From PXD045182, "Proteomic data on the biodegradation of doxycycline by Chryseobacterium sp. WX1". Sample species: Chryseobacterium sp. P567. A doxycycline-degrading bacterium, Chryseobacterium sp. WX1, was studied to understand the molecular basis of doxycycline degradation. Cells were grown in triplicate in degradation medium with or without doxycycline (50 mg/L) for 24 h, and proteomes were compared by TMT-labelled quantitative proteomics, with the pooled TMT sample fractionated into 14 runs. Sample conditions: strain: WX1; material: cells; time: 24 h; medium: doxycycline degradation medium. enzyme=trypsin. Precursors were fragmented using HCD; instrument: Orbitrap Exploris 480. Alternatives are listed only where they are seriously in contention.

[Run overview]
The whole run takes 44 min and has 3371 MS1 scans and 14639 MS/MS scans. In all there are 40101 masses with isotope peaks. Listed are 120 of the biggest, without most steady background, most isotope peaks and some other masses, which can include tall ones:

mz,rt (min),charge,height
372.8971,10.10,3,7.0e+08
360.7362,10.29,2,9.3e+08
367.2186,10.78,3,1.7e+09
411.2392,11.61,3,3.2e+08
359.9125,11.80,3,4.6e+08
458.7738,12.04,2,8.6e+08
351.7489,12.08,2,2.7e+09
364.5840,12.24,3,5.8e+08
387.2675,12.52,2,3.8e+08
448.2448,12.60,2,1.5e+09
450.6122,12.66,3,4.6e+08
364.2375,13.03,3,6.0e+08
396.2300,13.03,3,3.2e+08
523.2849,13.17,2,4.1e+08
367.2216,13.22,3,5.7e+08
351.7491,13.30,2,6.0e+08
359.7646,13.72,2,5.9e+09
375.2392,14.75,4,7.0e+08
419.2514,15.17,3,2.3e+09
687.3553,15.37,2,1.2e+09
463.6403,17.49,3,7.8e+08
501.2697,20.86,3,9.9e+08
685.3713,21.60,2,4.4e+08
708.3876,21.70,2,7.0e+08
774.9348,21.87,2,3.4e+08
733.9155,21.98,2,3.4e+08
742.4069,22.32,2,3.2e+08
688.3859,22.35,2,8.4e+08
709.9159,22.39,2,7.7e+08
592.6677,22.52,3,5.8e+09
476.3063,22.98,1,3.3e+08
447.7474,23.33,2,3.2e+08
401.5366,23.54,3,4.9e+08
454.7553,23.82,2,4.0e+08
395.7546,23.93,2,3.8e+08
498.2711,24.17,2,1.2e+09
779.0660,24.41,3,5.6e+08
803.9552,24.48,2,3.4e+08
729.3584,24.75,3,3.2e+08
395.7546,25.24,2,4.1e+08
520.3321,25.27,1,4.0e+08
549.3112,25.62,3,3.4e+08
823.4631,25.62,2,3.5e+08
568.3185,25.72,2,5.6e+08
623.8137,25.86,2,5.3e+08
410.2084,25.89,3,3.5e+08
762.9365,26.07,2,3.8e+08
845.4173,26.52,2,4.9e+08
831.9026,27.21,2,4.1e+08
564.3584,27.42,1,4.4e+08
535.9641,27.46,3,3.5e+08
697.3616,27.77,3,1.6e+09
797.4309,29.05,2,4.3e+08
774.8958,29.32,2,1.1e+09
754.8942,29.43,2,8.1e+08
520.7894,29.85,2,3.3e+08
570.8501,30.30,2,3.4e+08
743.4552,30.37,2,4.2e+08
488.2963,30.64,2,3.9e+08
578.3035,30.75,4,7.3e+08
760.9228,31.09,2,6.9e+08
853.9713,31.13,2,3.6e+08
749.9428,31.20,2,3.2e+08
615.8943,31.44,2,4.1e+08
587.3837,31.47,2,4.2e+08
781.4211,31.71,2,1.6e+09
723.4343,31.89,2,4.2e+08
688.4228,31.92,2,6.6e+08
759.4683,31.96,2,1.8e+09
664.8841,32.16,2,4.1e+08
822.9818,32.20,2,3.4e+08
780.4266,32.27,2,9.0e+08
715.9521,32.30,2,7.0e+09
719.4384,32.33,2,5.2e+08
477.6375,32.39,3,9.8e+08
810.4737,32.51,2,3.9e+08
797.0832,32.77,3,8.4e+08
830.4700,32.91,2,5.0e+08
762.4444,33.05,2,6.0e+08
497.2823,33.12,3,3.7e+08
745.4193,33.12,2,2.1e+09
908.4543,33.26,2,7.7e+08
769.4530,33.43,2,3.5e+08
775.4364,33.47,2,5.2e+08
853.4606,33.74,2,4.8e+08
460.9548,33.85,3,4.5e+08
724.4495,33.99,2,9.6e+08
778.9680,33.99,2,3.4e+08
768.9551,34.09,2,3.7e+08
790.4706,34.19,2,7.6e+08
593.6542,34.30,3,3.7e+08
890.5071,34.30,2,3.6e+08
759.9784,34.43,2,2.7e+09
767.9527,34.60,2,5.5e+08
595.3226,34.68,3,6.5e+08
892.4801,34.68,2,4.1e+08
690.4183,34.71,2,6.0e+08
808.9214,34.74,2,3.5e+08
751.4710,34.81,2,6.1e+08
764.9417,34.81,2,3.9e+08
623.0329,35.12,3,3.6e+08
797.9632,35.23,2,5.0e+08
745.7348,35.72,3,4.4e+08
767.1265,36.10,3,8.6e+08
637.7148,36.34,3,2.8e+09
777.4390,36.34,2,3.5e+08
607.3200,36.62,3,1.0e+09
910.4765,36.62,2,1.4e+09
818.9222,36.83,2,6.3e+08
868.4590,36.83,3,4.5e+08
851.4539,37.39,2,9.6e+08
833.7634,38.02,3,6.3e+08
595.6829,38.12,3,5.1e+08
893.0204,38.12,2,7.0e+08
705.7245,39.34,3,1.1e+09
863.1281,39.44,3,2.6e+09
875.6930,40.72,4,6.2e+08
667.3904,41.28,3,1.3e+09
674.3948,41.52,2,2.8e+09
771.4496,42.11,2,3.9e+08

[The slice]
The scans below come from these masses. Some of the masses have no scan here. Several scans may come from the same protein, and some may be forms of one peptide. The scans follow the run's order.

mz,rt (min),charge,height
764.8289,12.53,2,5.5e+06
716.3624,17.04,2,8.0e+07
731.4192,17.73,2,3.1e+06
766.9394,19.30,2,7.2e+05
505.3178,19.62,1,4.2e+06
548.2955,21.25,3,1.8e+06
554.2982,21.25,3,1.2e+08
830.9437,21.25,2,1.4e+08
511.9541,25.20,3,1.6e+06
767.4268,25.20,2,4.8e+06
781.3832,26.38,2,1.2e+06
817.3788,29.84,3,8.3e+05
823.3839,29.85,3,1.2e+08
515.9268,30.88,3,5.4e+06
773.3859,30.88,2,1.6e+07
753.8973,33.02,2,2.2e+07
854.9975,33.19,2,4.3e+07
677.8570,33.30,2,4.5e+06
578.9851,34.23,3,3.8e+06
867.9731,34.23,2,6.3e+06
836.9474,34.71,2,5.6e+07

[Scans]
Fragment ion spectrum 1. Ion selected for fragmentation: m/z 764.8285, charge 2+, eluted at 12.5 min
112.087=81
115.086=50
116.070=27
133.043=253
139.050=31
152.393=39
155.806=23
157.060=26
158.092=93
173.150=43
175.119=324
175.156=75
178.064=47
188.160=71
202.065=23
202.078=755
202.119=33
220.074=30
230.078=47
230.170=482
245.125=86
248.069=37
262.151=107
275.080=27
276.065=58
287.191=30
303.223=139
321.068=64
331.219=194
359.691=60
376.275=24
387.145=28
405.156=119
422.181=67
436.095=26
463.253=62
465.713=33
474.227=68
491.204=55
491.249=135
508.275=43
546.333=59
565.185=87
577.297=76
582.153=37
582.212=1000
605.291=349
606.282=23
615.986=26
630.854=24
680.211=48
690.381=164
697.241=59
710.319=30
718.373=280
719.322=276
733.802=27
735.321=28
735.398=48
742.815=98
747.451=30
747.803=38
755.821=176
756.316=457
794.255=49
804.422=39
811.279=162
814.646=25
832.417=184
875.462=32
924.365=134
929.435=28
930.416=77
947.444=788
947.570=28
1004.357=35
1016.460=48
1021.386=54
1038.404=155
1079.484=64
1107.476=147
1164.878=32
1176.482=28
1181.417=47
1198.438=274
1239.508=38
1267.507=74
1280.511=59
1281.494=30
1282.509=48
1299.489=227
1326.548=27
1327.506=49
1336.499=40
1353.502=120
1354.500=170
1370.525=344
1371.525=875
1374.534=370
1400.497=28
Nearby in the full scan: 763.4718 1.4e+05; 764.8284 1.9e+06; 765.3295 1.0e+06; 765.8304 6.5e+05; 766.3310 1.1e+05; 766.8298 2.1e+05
ID: [+229.1629]-TC[+57.0215]NLNDC[+57.0215]C[+57.0215]SR
Chance of being right: 0.99
Source protein: Ferrochelatase (hemH, A0AAJ1R3F0, Chryseobacterium gambrini)
Peak assignments:
ion	m/z
immonium R-NH3	112.09
immonium C(cam)	133.04
y1-NH3	158.09
y1	175.12
internal C[+57.0215]S-CO	220.07
internal ND	230.08
whole tag	230.17
y2-NH3	245.13
internal C[+57.0215]S	248.07
y2	262.15
internal C[+57.0215]N	275.08
internal DC[+57.0215]	276.07
a1	303.22
internal C[+57.0215]C[+57.0215]	321.07
b1	331.22
y3-NH3	405.16
y3	422.18
internal DC[+57.0215]C[+57.0215]	436.10
a2	463.25
b2	491.25
y4-NH3	565.19
a3	577.30
y4	582.21
b3	605.29
y5-NH3	680.21
a4	690.38
y5	697.24
b4	718.37
precursor-H2O^2+	755.82
precursor-NH3^2+	756.32
y6-NH3	794.26
a5	804.42
y6	811.28
b5	832.42
y7	924.37
b6-H2O	929.44
b6-NH3	930.42
b6	947.44
y8-NH3	1021.39
y8	1038.40
a7	1079.48
b7	1107.48
y9-NH3	1181.42
y9	1198.44
a8	1239.51
b8	1267.51

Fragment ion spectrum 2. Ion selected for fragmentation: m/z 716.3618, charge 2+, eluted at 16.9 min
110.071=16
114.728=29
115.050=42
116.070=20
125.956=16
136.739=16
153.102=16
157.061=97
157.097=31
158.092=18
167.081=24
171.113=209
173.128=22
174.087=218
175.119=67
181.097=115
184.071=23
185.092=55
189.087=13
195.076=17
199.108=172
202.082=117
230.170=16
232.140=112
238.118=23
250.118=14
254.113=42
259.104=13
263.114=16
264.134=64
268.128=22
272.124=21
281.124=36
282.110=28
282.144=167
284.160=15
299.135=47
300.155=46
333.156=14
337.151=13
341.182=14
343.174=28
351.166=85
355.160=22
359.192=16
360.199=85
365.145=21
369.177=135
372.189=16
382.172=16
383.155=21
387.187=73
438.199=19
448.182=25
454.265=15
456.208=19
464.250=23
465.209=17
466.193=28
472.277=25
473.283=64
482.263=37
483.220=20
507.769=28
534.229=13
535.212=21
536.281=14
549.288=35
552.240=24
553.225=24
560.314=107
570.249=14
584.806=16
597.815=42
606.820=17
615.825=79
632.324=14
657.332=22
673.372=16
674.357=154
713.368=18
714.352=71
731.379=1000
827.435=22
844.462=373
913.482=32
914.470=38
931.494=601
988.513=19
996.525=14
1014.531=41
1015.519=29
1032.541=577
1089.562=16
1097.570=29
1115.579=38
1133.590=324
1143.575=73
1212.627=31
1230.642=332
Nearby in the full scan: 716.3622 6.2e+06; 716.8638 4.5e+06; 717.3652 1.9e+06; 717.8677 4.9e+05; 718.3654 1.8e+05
ID: NSPTTSIGNSLQGR
Chance of being right: 0.99
Source protein: SusC/RagA family TonB-linked outer membrane protein (EU348_04210, A0A411DJ50, Chryseobacterium indologenes)
Peak assignments:
ion	m/z
internal SP-CO	157.10
y1-NH3	158.09
internal SP-H2O	167.08
internal IG	171.11
a2	174.09
y1	175.12
internal PT-H2O	181.10
b2-H2O	184.07
internal SP	185.09
internal TS	189.09
internal PT	199.11
b2	202.08
y2	232.14
internal GNS	259.10
b3-H2O	281.12
b3-NH3	282.11
internal PTT-H2O	282.14
b3	299.14
internal PTT	300.16
y3-NH3	343.17
internal TSIG	359.19
y3	360.20
internal SIGN	372.19
b4-H2O	382.17
b4-NH3	383.16
internal SPTT	387.19
y4	473.28
b5-H2O	483.22
y10-H2O^2+	507.77
y5	560.31
b6-H2O	570.25
y12-H2O^2+	606.82
y12^2+	615.83
y6-NH3	657.33
y6	674.36
y7-H2O	713.37
y7-NH3	714.35
y7	731.38
y8-NH3	827.44
y8	844.46
y9-H2O	913.48
y9-NH3	914.47
y9	931.49
y10-H2O	1014.53
y10-NH3	1015.52
y10	1032.54
y11-H2O	1115.58
y11	1133.59
y12-H2O	1212.63
y12	1230.64

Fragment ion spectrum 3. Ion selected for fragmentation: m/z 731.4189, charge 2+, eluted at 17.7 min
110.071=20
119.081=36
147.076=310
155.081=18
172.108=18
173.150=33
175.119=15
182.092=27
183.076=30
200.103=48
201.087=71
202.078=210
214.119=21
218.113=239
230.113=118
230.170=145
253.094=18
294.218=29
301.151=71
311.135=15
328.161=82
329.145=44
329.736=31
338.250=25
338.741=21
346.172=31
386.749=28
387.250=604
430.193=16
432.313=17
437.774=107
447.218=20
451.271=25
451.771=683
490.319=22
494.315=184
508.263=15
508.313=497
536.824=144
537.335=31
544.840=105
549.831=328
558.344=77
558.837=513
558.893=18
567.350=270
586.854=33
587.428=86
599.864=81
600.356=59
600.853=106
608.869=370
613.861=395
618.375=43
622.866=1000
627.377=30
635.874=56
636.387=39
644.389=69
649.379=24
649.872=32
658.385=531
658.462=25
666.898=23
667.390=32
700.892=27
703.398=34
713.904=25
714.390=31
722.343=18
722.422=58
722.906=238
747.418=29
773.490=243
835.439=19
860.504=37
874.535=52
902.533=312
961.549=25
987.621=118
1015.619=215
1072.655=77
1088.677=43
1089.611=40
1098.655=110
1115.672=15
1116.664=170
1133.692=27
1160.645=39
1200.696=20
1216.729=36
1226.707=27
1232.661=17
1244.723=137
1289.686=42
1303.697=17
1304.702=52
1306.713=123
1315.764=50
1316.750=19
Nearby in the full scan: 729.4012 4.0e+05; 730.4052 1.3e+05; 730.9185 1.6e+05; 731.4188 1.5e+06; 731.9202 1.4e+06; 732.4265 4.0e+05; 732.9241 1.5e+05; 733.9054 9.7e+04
ID: [+229.1629]-K[+229.1629]ADEITQAQ
Chance of being right: 0.99
Source protein: SusC/RagA family TonB-linked outer membrane protein (EU348_04210, A0A411DJ50, Chryseobacterium indologenes)
Peak assignments:
ion	m/z
y1	147.08
y2-H2O	200.10
y2-NH3	201.09
y2	218.11
internal TQ	230.11
whole tag	230.17
internal TQA	301.15
y3-H2O	328.16
y3-NH3	329.15
y3	346.17
y4-NH3	430.19
y4	447.22
b4^2+	451.77
b5^2+	508.31
b6-H2O^2+	549.83
b6^2+	558.84
b1	587.43
b7-H2O^2+	613.86
b7^2+	622.87
b8-H2O^2+	649.38
b8-NH3^2+	649.87
b8^2+	658.39
b2	658.46
precursor-NH3^2+	722.91
b3	773.49
a4	874.54
b4	902.53
a5	987.62
b5	1015.62
a6	1088.68
b6-H2O	1098.66
b6	1116.66
a7	1216.73
b7-H2O	1226.71
b7	1244.72
b8	1315.76

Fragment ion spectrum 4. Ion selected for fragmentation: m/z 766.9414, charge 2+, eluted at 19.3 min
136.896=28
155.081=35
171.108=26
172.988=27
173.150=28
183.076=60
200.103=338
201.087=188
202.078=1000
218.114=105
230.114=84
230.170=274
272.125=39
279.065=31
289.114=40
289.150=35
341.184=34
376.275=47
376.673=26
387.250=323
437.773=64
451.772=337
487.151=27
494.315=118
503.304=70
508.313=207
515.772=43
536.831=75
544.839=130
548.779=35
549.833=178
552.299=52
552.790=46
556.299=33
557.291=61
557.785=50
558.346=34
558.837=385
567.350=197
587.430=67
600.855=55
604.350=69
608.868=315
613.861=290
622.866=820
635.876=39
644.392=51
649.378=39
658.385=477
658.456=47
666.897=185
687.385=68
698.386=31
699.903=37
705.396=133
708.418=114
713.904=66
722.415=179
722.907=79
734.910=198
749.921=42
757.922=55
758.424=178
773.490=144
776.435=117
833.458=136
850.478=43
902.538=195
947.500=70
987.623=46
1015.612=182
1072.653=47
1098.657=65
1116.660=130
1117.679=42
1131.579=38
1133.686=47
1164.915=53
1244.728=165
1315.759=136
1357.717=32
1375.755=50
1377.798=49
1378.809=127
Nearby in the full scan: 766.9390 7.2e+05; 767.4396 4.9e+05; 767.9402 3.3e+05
Against scan 3, this peptide measures about 71.05 Da heavier. Shared peaks include that scan's b5, b5^2+, b6, b6^2+, b7, b7^2+, b8 and b8^2+. Shifted by that mass: scan 3's y2 to 289.15 (y3 here).
ID: [+229.1629]-K[+229.1629]ADEITQAQA
Chance of being right: 0.90
Source protein: SusC/RagA family TonB-linked outer membrane protein (EU348_04210, A0A411DJ50, Chryseobacterium indologenes)
Peak assignments:
ion	m/z
y2-H2O	200.10
y2-NH3	201.09
y2	218.11
internal TQ	230.11
whole tag	230.17
y3-NH3	272.13
y3	289.15
b5^2+	508.31
b6-H2O^2+	549.83
b6^2+	558.84
b1	587.43
b7-H2O^2+	613.86
b7^2+	622.87
b8-H2O^2+	649.38
b8^2+	658.39
b2	658.46
b9-NH3^2+	713.90
b9^2+	722.42
precursor-H2O^2+	757.92
precursor-NH3^2+	758.42
b3	773.49
b4	902.54
a5	987.62
b5	1015.61
b6-H2O	1098.66
b6	1116.66
b7	1244.73
b8	1315.76

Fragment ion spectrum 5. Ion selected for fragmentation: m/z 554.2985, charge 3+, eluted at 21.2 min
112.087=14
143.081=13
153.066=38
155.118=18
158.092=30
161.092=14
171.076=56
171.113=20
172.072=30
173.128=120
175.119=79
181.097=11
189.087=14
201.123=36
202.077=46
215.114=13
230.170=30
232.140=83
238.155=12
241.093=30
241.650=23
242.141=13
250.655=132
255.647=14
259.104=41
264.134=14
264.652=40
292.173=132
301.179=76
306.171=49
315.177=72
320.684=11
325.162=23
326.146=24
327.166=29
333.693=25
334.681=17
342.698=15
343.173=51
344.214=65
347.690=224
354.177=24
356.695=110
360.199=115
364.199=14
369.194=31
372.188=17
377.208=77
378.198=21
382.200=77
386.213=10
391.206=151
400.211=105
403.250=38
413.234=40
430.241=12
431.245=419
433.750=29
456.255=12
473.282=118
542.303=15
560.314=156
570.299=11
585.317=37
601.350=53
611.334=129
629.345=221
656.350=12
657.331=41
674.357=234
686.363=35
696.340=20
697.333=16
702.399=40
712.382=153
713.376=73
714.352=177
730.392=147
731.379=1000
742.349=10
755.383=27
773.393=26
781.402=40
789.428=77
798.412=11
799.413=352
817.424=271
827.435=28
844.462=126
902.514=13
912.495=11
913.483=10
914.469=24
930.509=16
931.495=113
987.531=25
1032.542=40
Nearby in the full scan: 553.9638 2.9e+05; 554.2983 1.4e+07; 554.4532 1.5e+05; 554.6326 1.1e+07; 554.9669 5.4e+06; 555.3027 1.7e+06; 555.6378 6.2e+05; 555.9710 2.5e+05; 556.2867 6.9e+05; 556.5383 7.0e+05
Compared with scan 2, this peptide measures about 229.16 Da heavier. The peaks in common include scan 2's y3, y4, y5, y6, y7, y8, y9 and y10. Shifted by that mass: that scan's b2 to 431.25.
ID: [+229.1629]-NSPTTSIGNSLQGR
Chance of being right: 0.99
Source protein: SusC/RagA family TonB-linked outer membrane protein (EU348_04210, A0A411DJ50, Chryseobacterium indologenes)
Peak assignments:
ion	m/z
immonium R-NH3	112.09
y1-NH3	158.09
internal TS-CO	161.09
internal TS-H2O	171.08
internal IG	171.11
internal GN	172.07
internal SI-CO	173.13
y1	175.12
internal TS	189.09
internal SI	201.12
y2-NH3	215.11
whole tag	230.17
y2	232.14
internal GNS-H2O	241.09
internal GNS	259.10
y3-NH3	343.17
b1	344.21
y3	360.20
internal SIGN	372.19
a2	403.25
b2-H2O	413.23
b2	431.25
y4-NH3	456.26
y4	473.28
y5-H2O	542.30
y5	560.31
a4	601.35
b4-H2O	611.33
b4	629.35
y6-H2O	656.35
y6-NH3	657.33
y6	674.36
a5	702.40
b5-H2O	712.38
y7-NH3	714.35
b5	730.39
y7	731.38
a6	789.43
b6-H2O	799.41
b6	817.42
y8-NH3	827.44
y8	844.46
a7	902.51
b7-H2O	912.50
b7-NH3	913.48
y9-NH3	914.47
b7	930.51
y9	931.50
b8	987.53
y10	1032.54

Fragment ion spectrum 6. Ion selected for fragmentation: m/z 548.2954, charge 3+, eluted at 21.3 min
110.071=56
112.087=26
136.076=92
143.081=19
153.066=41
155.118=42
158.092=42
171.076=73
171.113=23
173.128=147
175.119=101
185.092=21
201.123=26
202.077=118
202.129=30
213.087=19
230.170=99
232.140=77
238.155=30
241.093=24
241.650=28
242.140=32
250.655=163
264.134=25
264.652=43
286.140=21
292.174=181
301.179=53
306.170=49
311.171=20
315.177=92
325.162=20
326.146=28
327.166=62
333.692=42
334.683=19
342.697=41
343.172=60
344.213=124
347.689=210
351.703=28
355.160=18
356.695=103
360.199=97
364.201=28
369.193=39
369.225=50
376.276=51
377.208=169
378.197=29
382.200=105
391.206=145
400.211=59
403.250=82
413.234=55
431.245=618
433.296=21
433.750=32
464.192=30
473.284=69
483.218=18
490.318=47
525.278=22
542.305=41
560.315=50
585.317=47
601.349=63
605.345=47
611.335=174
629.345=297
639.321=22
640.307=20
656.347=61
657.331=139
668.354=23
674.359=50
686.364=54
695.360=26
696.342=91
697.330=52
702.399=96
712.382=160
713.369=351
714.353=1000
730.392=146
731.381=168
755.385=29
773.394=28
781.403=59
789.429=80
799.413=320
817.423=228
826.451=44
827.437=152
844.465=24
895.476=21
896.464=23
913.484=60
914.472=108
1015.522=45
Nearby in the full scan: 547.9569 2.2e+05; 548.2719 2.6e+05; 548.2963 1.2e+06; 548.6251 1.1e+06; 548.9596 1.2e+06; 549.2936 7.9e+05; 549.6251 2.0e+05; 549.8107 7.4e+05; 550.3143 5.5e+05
ID: no peptide assigned

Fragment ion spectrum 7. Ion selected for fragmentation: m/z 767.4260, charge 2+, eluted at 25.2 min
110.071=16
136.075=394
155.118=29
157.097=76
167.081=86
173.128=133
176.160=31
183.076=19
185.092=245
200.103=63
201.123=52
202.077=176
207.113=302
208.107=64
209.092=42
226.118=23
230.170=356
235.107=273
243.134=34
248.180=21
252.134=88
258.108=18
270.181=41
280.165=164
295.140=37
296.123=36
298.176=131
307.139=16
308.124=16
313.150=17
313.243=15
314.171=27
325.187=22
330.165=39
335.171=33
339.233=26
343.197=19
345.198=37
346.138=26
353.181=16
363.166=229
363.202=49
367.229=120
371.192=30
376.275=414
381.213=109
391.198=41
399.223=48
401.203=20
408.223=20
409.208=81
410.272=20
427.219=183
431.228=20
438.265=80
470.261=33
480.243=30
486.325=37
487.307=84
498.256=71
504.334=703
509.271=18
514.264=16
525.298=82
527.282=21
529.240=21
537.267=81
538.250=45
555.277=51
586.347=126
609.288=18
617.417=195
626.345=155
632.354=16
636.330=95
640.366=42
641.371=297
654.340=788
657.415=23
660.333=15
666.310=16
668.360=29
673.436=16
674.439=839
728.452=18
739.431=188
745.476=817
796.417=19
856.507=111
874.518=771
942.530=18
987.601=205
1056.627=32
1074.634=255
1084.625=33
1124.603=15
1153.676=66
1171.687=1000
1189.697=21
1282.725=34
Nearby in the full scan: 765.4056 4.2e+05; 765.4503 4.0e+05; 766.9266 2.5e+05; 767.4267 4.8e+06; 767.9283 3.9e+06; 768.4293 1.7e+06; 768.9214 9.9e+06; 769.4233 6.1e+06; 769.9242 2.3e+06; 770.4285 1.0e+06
ID: YAQPSIEAGIQK[+229.1629]
Chance of being right: 0.99
Source protein: Ferrochelatase (hemH, A0AAJ1R3F0, Chryseobacterium gambrini)
Peak assignments:
ion	m/z
immonium Y	136.08
internal PS-CO	157.10
internal PS-H2O	167.08
internal SI-CO	173.13
internal PS	185.09
internal AQ	200.10
internal SI	201.12
a2	207.11
internal QP	226.12
whole tag	230.17
b2	235.11
internal IE	243.13
internal EAG	258.11
internal PSI-H2O	280.17
internal QPS-H2O	295.14
internal PSI	298.18
internal QPS	313.15
internal IEA	314.17
internal SIE	330.17
a3	335.17
b3-NH3	346.14
b3	363.17
internal IEAG	371.19
y1	376.28
internal SIEA	401.20
internal PSIE	427.22
y2-H2O	486.33
y2-NH3	487.31
internal PSIEA	498.26
y2	504.33
b5-H2O	529.24
internal PSIEAG	555.28
y9^2+	586.35
y3	617.42
y10-H2O^2+	641.37
y4-NH3	657.42
b6	660.33
y4	674.44
y5-NH3	728.45
y5	745.48
y6-H2O	856.51
y6	874.52
y7	987.60
y8-H2O	1056.63
y8	1074.63
y9-H2O	1153.68
y9	1171.69
y10-NH3	1282.73

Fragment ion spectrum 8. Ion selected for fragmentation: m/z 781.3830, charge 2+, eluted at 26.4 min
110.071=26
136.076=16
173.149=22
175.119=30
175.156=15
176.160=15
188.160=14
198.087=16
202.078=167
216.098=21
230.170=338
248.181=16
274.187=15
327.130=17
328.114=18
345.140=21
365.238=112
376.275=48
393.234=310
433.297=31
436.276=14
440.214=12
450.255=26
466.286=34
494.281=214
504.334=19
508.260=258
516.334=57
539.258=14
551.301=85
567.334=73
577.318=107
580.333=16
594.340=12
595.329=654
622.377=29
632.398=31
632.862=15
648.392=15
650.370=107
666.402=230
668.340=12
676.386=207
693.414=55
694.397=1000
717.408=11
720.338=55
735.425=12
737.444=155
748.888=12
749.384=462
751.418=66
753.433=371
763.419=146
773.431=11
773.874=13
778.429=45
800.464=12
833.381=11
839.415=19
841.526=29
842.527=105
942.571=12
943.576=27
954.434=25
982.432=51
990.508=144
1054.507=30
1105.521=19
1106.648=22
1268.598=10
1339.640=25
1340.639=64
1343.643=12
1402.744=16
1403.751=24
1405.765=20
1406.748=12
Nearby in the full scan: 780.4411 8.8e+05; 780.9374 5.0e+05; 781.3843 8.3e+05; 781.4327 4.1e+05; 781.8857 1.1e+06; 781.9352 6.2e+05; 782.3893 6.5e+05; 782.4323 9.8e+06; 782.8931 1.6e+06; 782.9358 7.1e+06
ID: [+229.1629]-YDPDFDM[+15.9949]GK[+229.1629]
Chance of being right: 0.75
Source protein: AAA family ATPase (EU348_05970, A0A411DK85, Chryseobacterium indologenes), if the peptide is right
Peak assignments:
ion	m/z
immonium Y	136.08
whole tag	230.17
a1	365.24
y1	376.28
b1	393.23
y2	433.30
b2	508.26
y3-CH4SO	516.33
a3	577.32
y3	580.33
b4	720.34
precursor-CH4SO^2+	749.38
y5-CH4SO	778.43
a6	954.43
b6	982.43
y7-CH4SO	990.51
y7	1054.51

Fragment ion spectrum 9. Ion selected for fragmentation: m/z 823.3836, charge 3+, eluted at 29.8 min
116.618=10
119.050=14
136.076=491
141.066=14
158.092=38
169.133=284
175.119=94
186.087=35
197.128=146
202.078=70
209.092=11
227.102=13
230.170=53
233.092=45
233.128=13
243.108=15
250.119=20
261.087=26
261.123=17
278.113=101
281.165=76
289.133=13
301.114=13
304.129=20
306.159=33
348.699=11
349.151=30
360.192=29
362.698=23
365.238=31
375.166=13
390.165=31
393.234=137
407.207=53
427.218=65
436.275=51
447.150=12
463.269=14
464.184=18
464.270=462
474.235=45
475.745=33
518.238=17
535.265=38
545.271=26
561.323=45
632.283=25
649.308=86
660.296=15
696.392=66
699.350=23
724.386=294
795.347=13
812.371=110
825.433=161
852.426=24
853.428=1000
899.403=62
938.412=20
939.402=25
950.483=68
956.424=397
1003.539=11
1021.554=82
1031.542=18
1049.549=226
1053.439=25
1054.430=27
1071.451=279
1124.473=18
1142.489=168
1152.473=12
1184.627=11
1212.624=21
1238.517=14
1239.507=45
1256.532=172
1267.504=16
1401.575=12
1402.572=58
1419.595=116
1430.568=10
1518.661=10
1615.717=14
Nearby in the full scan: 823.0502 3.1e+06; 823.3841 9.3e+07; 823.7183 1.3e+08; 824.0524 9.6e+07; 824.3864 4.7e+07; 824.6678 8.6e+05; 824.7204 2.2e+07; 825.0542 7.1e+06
ID: [+229.1629]-YAPYEPVYNADGSYNQTMR
Chance of being right: 0.99
Source protein: SusC/RagA family TonB-linked outer membrane protein (EU348_04210, A0A411DJ50, Chryseobacterium indologenes)
Peak assignments:
ion	m/z
immonium Y	136.08
y1-NH3	158.09
internal PV-CO	169.13
y1	175.12
internal NA	186.09
internal PV	197.13
internal EP-H2O	209.09
internal EP	227.10
whole tag	230.17
internal PY-CO	233.13
internal NQ	243.11
internal YN-CO	250.12
internal PY	261.12
internal YN	278.11
y2-NH3	289.13
internal NAD	301.11
y2	306.16
internal YNA	349.15
internal PVY	360.19
a1	365.24
internal PYE	390.17
b1	393.23
y3	407.21
a2	436.28
b2	464.27
internal PVYN	474.24
y4-NH3	518.24
y4	535.27
internal PVYNA	545.27
b3	561.32
y5-NH3	632.28
y5	649.31
internal PVYNAD	660.30
a4	696.39
b4	724.39
y6-NH3	795.35
y6	812.37
a5	825.43
b5	853.43
y7	899.40
y8-H2O	938.41
y8-NH3	939.40
b6	950.48
y8	956.42
a7	1021.55
b7-H2O	1031.54
b7	1049.55
y9-H2O	1053.44
y9-NH3	1054.43
y9	1071.45
y10-H2O	1124.47
y10	1142.49
y11-H2O	1238.52
y11-NH3	1239.51
y11	1256.53
y12-H2O	1401.58
y12-NH3	1402.57
y12	1419.60
y13	1518.66
y14	1615.72

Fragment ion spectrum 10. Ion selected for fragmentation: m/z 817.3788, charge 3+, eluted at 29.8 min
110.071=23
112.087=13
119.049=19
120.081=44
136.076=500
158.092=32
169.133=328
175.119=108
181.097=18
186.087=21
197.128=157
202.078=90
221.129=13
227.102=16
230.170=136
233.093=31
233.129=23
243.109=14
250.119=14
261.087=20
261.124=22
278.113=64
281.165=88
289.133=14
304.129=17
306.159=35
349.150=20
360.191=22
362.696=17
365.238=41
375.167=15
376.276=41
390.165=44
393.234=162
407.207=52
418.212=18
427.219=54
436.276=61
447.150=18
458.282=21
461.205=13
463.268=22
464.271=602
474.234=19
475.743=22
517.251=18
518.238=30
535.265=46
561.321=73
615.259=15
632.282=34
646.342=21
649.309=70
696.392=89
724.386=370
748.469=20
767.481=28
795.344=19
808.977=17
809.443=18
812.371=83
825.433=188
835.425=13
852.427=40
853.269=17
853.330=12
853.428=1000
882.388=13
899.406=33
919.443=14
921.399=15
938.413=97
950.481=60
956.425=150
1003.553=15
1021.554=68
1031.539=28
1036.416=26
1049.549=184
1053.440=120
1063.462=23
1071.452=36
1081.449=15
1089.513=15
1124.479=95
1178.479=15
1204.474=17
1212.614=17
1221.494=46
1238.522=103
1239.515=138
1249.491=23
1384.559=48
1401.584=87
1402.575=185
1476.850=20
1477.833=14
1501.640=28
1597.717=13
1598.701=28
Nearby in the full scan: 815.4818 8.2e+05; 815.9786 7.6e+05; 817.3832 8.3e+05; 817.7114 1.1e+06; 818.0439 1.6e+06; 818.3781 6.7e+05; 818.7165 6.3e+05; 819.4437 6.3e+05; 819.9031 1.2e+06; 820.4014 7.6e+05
Compared with scan 9, this peptide measures about 18.01 Da lighter. Shared peaks include that scan's y1, y2, y3, y4, y5, y6, y7 and y8. Shifted by that mass: scan 9's y9 to 1053.44, y10 to 1124.48, y11 to 1238.52, y12 to 1401.58, y14 to 1597.72.
ID: [+229.1629]-YAPYEPVYNAD[-18.0106]GSYNQTMR
Chance of being right: 0.90
Source protein: SusC/RagA family TonB-linked outer membrane protein (EU348_04210, A0A411DJ50, Chryseobacterium indologenes)
Peak assignments:
ion	m/z
immonium R-NH3	112.09
immonium Y	136.08
y1-NH3	158.09
internal PV-CO	169.13
y1	175.12
internal NA	186.09
internal PV	197.13
internal EP	227.10
whole tag	230.17
internal PY-CO	233.13
internal NQ	243.11
internal YN-CO	250.12
internal PY	261.12
internal YN	278.11
y2-NH3	289.13
y2	306.16
internal YNA	349.15
internal PVY	360.19
a1	365.24
internal PYE	390.17
b1	393.23
y3	407.21
a2	436.28
internal APYE	461.21
b2	464.27
internal PVYN	474.23
y4-H2O	517.25
y4-NH3	518.24
y4	535.27
b3	561.32
y5-NH3	632.28
y5	649.31
a4	696.39
b4	724.39
y6-NH3	795.34
y6	812.37
a5	825.43
b5-H2O	835.43
b5	853.43
y7	899.41
y8-H2O	938.41
b6	950.48
y8	956.43
a7	1021.55
b7-H2O	1031.54
y9-NH3	1036.42
b7	1049.55
y9	1053.44
y10	1124.48
b8	1212.61
y11-NH3	1221.49
y11	1238.52
y11 isotope	1239.52
y12-NH3	1384.56
y12	1401.58
y14	1597.72

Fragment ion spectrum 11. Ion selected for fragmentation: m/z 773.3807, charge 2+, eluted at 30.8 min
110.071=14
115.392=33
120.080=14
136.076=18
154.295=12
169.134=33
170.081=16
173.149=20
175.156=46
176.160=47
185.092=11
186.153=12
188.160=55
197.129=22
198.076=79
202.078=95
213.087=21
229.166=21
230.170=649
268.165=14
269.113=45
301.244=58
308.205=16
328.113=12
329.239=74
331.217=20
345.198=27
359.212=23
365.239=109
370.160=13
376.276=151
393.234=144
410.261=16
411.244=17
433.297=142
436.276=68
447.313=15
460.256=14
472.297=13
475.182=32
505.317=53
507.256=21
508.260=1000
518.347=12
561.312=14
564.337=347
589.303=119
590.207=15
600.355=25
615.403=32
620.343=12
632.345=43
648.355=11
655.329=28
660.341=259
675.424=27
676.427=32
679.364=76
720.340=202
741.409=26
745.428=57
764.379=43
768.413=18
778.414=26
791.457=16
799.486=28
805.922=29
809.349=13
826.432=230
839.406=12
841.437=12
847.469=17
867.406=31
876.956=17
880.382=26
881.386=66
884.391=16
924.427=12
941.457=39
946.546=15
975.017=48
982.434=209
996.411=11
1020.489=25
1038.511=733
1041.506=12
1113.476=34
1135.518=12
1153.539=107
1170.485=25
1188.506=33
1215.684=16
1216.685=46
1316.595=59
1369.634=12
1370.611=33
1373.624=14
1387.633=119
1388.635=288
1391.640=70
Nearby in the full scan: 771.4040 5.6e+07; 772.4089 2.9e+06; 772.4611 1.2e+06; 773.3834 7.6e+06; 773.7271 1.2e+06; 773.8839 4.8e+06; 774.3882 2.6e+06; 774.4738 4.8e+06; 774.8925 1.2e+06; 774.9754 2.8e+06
ID: [+229.1629]-YDPDFDMGK[+229.1629]
Chance of being right: 0.90
Source protein: AAA family ATPase (EU348_05970, A0A411DK85, Chryseobacterium indologenes)
Peak assignments:
ion	m/z
immonium F	120.08
immonium Y	136.08
internal DP-CO	185.09
internal DP	213.09
whole tag	230.17
internal DPD	328.11
a1	365.24
y1	376.28
b1	393.23
y2	433.30
internal DPDF	475.18
b2	508.26
y3	564.34
y4	679.36
b4	720.34
precursor-H2O^2+	764.38
y5	826.43
b5	867.41
y6-NH3	924.43
y6	941.46
b6	982.43
y7	1038.51
b7	1113.48
y8-H2O	1135.52
y8	1153.54

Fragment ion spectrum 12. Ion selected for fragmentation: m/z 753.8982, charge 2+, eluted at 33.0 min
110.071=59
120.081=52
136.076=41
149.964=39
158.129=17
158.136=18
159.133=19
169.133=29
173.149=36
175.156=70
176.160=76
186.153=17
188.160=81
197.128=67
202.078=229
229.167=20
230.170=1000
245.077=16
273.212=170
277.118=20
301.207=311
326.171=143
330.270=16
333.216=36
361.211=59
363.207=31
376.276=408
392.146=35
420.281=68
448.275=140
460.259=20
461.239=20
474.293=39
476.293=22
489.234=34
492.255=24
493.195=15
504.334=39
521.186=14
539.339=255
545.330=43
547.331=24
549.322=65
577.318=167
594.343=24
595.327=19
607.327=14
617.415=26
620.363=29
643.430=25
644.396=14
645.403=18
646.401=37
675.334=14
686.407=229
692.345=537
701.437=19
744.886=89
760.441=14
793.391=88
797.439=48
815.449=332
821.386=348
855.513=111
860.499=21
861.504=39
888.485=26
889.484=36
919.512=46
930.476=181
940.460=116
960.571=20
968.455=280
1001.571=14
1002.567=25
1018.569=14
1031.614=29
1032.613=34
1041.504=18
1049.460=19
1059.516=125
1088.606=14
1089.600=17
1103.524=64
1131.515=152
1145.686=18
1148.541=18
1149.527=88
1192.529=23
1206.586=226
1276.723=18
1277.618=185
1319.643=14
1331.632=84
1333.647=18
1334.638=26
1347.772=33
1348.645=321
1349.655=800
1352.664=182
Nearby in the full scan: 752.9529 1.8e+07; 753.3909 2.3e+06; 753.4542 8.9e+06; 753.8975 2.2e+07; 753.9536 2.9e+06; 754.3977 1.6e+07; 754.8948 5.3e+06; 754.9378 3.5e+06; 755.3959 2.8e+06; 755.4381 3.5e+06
ID: [+229.1629]-AFEDEFYK[+229.1629]
Chance of being right: 0.99
Source protein: AAA family ATPase (EU348_05970, A0A411DK85, Chryseobacterium indologenes)
Peak assignments:
ion	m/z
immonium F	120.08
immonium Y	136.08
whole tag	230.17
internal ED	245.08
a1	273.21
internal FE	277.12
b1	301.21
y1	376.28
internal FED	392.15
a2	420.28
b2	448.28
internal FEDE	521.19
y2	539.34
a3	549.32
b3	577.32
y3	686.41
b4	692.35
precursor-H2O^2+	744.89
a5	793.39
y4-H2O	797.44
y4	815.45
b5	821.39
y5	930.48
a6	940.46
b6	968.46
y6-H2O	1041.50
y6	1059.52
a7	1103.52
b7	1131.52
y7	1206.59

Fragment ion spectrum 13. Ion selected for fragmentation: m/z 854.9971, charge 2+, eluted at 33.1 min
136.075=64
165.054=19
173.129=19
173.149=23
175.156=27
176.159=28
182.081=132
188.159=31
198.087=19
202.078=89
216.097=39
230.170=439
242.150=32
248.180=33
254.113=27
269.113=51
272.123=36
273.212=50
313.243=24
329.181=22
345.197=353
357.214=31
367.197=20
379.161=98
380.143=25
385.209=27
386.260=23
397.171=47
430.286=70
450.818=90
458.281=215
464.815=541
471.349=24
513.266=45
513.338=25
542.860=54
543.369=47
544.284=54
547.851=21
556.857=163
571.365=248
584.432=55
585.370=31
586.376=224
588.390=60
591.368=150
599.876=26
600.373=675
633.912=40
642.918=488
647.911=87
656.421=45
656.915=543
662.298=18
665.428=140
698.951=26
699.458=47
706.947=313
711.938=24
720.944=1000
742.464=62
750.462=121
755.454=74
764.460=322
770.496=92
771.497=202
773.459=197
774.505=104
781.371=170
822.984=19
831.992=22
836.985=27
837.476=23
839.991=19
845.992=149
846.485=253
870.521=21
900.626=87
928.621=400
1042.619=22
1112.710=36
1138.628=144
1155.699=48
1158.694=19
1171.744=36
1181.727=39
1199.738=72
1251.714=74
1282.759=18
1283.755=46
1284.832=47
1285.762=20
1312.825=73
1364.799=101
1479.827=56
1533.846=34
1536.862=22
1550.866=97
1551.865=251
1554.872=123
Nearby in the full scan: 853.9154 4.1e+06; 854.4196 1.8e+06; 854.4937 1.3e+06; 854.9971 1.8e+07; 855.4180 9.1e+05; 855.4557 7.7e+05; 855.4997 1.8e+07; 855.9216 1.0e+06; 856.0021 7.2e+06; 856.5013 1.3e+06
ID: [+229.1629]-DLLK[+229.1629]PSSIQSY
Chance of being right: 0.99
Source protein: SusC/RagA family TonB-linked outer membrane protein (EU348_04210, A0A411DJ50, Chryseobacterium indologenes)
Peak assignments:
ion	m/z
immonium Y	136.08
y1	182.08
internal QS-H2O	198.09
internal QS	216.10
whole tag	230.17
internal IQ	242.15
internal PSS-H2O	254.11
y2	269.11
internal PSS	272.12
internal SIQ	329.18
b1	345.20
y3-H2O	379.16
y3-NH3	380.14
internal PSSI	385.21
y3	397.17
a2	430.29
b2	458.28
internal LK[+229.1629]	471.35
internal PSSIQ	513.27
b5^2+	513.34
a3	543.37
b6-H2O^2+	547.85
b6^2+	556.86
b3	571.37
internal LLK[+229.1629]	584.43
b7-H2O^2+	591.37
b7^2+	600.37
b8-H2O^2+	647.91
b8^2+	656.92
b9-H2O^2+	711.94
b9^2+	720.94
b10-H2O^2+	755.45
b10^2+	764.46
y7	781.37
precursor-H2O^2+	845.99
precursor-NH3^2+	846.49
a4	900.63
b4	928.62
b6	1112.71
y8	1138.63
a7	1171.74
b7-H2O	1181.73
b7	1199.74
y9	1251.71
a8	1284.83
b8	1312.83
y10	1364.80

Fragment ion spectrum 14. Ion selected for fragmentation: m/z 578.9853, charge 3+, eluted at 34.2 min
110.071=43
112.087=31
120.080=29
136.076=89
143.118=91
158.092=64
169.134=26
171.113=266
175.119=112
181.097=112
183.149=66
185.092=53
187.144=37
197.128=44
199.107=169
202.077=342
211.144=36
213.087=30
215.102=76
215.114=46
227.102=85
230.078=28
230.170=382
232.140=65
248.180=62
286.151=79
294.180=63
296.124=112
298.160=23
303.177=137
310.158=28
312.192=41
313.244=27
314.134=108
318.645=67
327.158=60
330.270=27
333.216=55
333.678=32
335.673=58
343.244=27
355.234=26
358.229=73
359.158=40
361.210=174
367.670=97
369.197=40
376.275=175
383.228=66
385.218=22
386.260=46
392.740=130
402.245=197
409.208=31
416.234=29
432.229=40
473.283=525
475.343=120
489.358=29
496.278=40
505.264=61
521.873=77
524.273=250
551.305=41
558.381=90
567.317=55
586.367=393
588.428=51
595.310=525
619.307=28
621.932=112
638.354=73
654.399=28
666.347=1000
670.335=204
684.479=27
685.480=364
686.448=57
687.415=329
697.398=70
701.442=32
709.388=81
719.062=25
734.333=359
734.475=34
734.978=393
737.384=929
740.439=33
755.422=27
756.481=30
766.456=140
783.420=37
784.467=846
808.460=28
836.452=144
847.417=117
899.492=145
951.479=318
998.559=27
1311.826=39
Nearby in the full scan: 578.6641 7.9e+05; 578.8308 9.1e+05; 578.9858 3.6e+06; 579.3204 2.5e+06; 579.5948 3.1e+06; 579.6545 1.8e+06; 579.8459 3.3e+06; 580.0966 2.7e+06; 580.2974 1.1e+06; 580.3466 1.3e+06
ID: [+229.1629]-MYAAAVDPTLAVAGR
Chance of being right: 0.99
Source protein: SusC/RagA family TonB-linked outer membrane protein (EU348_04210, A0A411DJ50, Chryseobacterium indologenes)
Peak assignments:
ion	m/z
immonium R-NH3	112.09
immonium Y	136.08
internal AV-CO	143.12
y1-NH3	158.09
internal AV	171.11
y1	175.12
internal PT-H2O	181.10
internal DP-CO	185.09
internal PT	199.11
internal DP	213.09
internal VD	215.10
y2-NH3	215.11
whole tag	230.17
y2	232.14
y3-NH3	286.15
internal PTL-H2O	294.18
internal DPT-H2O	296.12
y3	303.18
internal PTL	312.19
internal DPT	314.13
a1	333.22
internal LAVA	355.23
b1	361.21
internal PTLA	383.23
y4-NH3	385.22
y8^2+	392.74
y4	402.25
y5	473.28
a2	496.28
b2	524.27
a3	567.32
y6	586.37
b3	595.31
a4	638.35
b4	666.35
y7	687.42
a5	709.39
b5	737.38
y8-H2O	766.46
y8	784.47
a6	808.46
b6	836.45
y9	899.49
b7	951.48
y10	998.56

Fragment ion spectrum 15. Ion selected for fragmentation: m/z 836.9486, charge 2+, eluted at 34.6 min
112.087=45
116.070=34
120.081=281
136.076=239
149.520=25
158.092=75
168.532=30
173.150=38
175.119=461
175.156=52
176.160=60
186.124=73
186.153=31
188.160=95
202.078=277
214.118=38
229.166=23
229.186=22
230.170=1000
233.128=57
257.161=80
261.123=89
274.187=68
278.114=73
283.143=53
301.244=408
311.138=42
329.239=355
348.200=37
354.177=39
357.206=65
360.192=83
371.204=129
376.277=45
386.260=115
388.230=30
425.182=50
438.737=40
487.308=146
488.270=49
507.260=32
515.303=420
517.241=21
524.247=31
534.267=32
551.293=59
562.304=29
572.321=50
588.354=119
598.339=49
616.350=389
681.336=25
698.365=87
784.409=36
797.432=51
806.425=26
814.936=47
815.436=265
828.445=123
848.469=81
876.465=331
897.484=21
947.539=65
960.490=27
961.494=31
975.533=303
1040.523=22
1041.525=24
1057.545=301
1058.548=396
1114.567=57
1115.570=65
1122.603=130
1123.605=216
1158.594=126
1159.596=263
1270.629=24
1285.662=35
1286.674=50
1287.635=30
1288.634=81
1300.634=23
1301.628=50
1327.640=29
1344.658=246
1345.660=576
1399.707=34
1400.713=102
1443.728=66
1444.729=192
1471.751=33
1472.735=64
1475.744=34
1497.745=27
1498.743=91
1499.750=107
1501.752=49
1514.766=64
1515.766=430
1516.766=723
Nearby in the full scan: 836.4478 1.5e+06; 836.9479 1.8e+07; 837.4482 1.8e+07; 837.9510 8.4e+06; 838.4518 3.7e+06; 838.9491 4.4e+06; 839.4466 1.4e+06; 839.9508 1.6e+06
ID: none found

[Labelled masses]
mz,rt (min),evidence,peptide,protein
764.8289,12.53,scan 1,[+229.1629]-TC[+57.0215]NLNDC[+57.0215]C[+57.0215]SR,hemH
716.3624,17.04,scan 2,NSPTTSIGNSLQGR,SusC/RagA family TonB-linked outer membrane protein (A0A411DJ50)
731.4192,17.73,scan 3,[+229.1629]-K[+229.1629]ADEITQAQ,SusC/RagA family TonB-linked outer membrane protein (A0A411DJ50)
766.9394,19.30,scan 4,[+229.1629]-K[+229.1629]ADEITQAQA,SusC/RagA family TonB-linked outer membrane protein (A0A411DJ50)
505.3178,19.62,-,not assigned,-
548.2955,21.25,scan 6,not assigned,-
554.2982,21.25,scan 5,[+229.1629]-NSPTTSIGNSLQGR,SusC/RagA family TonB-linked outer membrane protein (A0A411DJ50)
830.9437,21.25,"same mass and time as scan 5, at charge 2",[+229.1629]-NSPTTSIGNSLQGR,SusC/RagA family TonB-linked outer membrane protein (A0A411DJ50)
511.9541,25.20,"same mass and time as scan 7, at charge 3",YAQPSIEAGIQK[+229.1629],hemH
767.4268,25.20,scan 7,YAQPSIEAGIQK[+229.1629],hemH
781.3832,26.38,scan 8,[+229.1629]-YDPDFDM[+15.9949]GK[+229.1629] (uncertain),"AAA family ATPase (A0A411DK85), if the peptide is right"
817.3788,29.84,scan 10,[+229.1629]-YAPYEPVYNAD[-18.0106]GSYNQTMR,SusC/RagA family TonB-linked outer membrane protein (A0A411DJ50)
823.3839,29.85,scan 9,[+229.1629]-YAPYEPVYNADGSYNQTMR,SusC/RagA family TonB-linked outer membrane protein (A0A411DJ50)
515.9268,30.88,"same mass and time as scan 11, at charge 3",[+229.1629]-YDPDFDMGK[+229.1629],AAA family ATPase (A0A411DK85)
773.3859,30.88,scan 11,[+229.1629]-YDPDFDMGK[+229.1629],AAA family ATPase (A0A411DK85)
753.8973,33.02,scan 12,[+229.1629]-AFEDEFYK[+229.1629],AAA family ATPase (A0A411DK85)
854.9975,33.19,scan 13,[+229.1629]-DLLK[+229.1629]PSSIQSY,SusC/RagA family TonB-linked outer membrane protein (A0A411DJ50)
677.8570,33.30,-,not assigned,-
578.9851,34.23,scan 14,[+229.1629]-MYAAAVDPTLAVAGR,SusC/RagA family TonB-linked outer membrane protein (A0A411DJ50)
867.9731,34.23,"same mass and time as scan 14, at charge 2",[+229.1629]-MYAAAVDPTLAVAGR,SusC/RagA family TonB-linked outer membrane protein (A0A411DJ50)
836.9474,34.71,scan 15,not assigned,-

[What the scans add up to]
- Scans 1 and 7: 2 peptides of Ferrochelatase (hemH, A0AAJ1R3F0, Chryseobacterium gambrini). These scans cover residues 97-108 and 202-211 of its 340 residues.
- Scans 2, 3, 4, 5, 9, 10, 13 and 14: 6 peptides of SusC/RagA family TonB-linked outer membrane protein (EU348_04210, A0A411DJ50, Chryseobacterium indologenes). These scans cover residues 48-57, 67-80, 231-241, 322-340 and 796-810 of its 931 residues.
- Scans 11 and 12: 2 peptides of AAA family ATPase (EU348_05970, A0A411DK85, Chryseobacterium indologenes). These scans cover residues 222-230 and 664-671 of its 708 residues. Scan 8 may belong here too.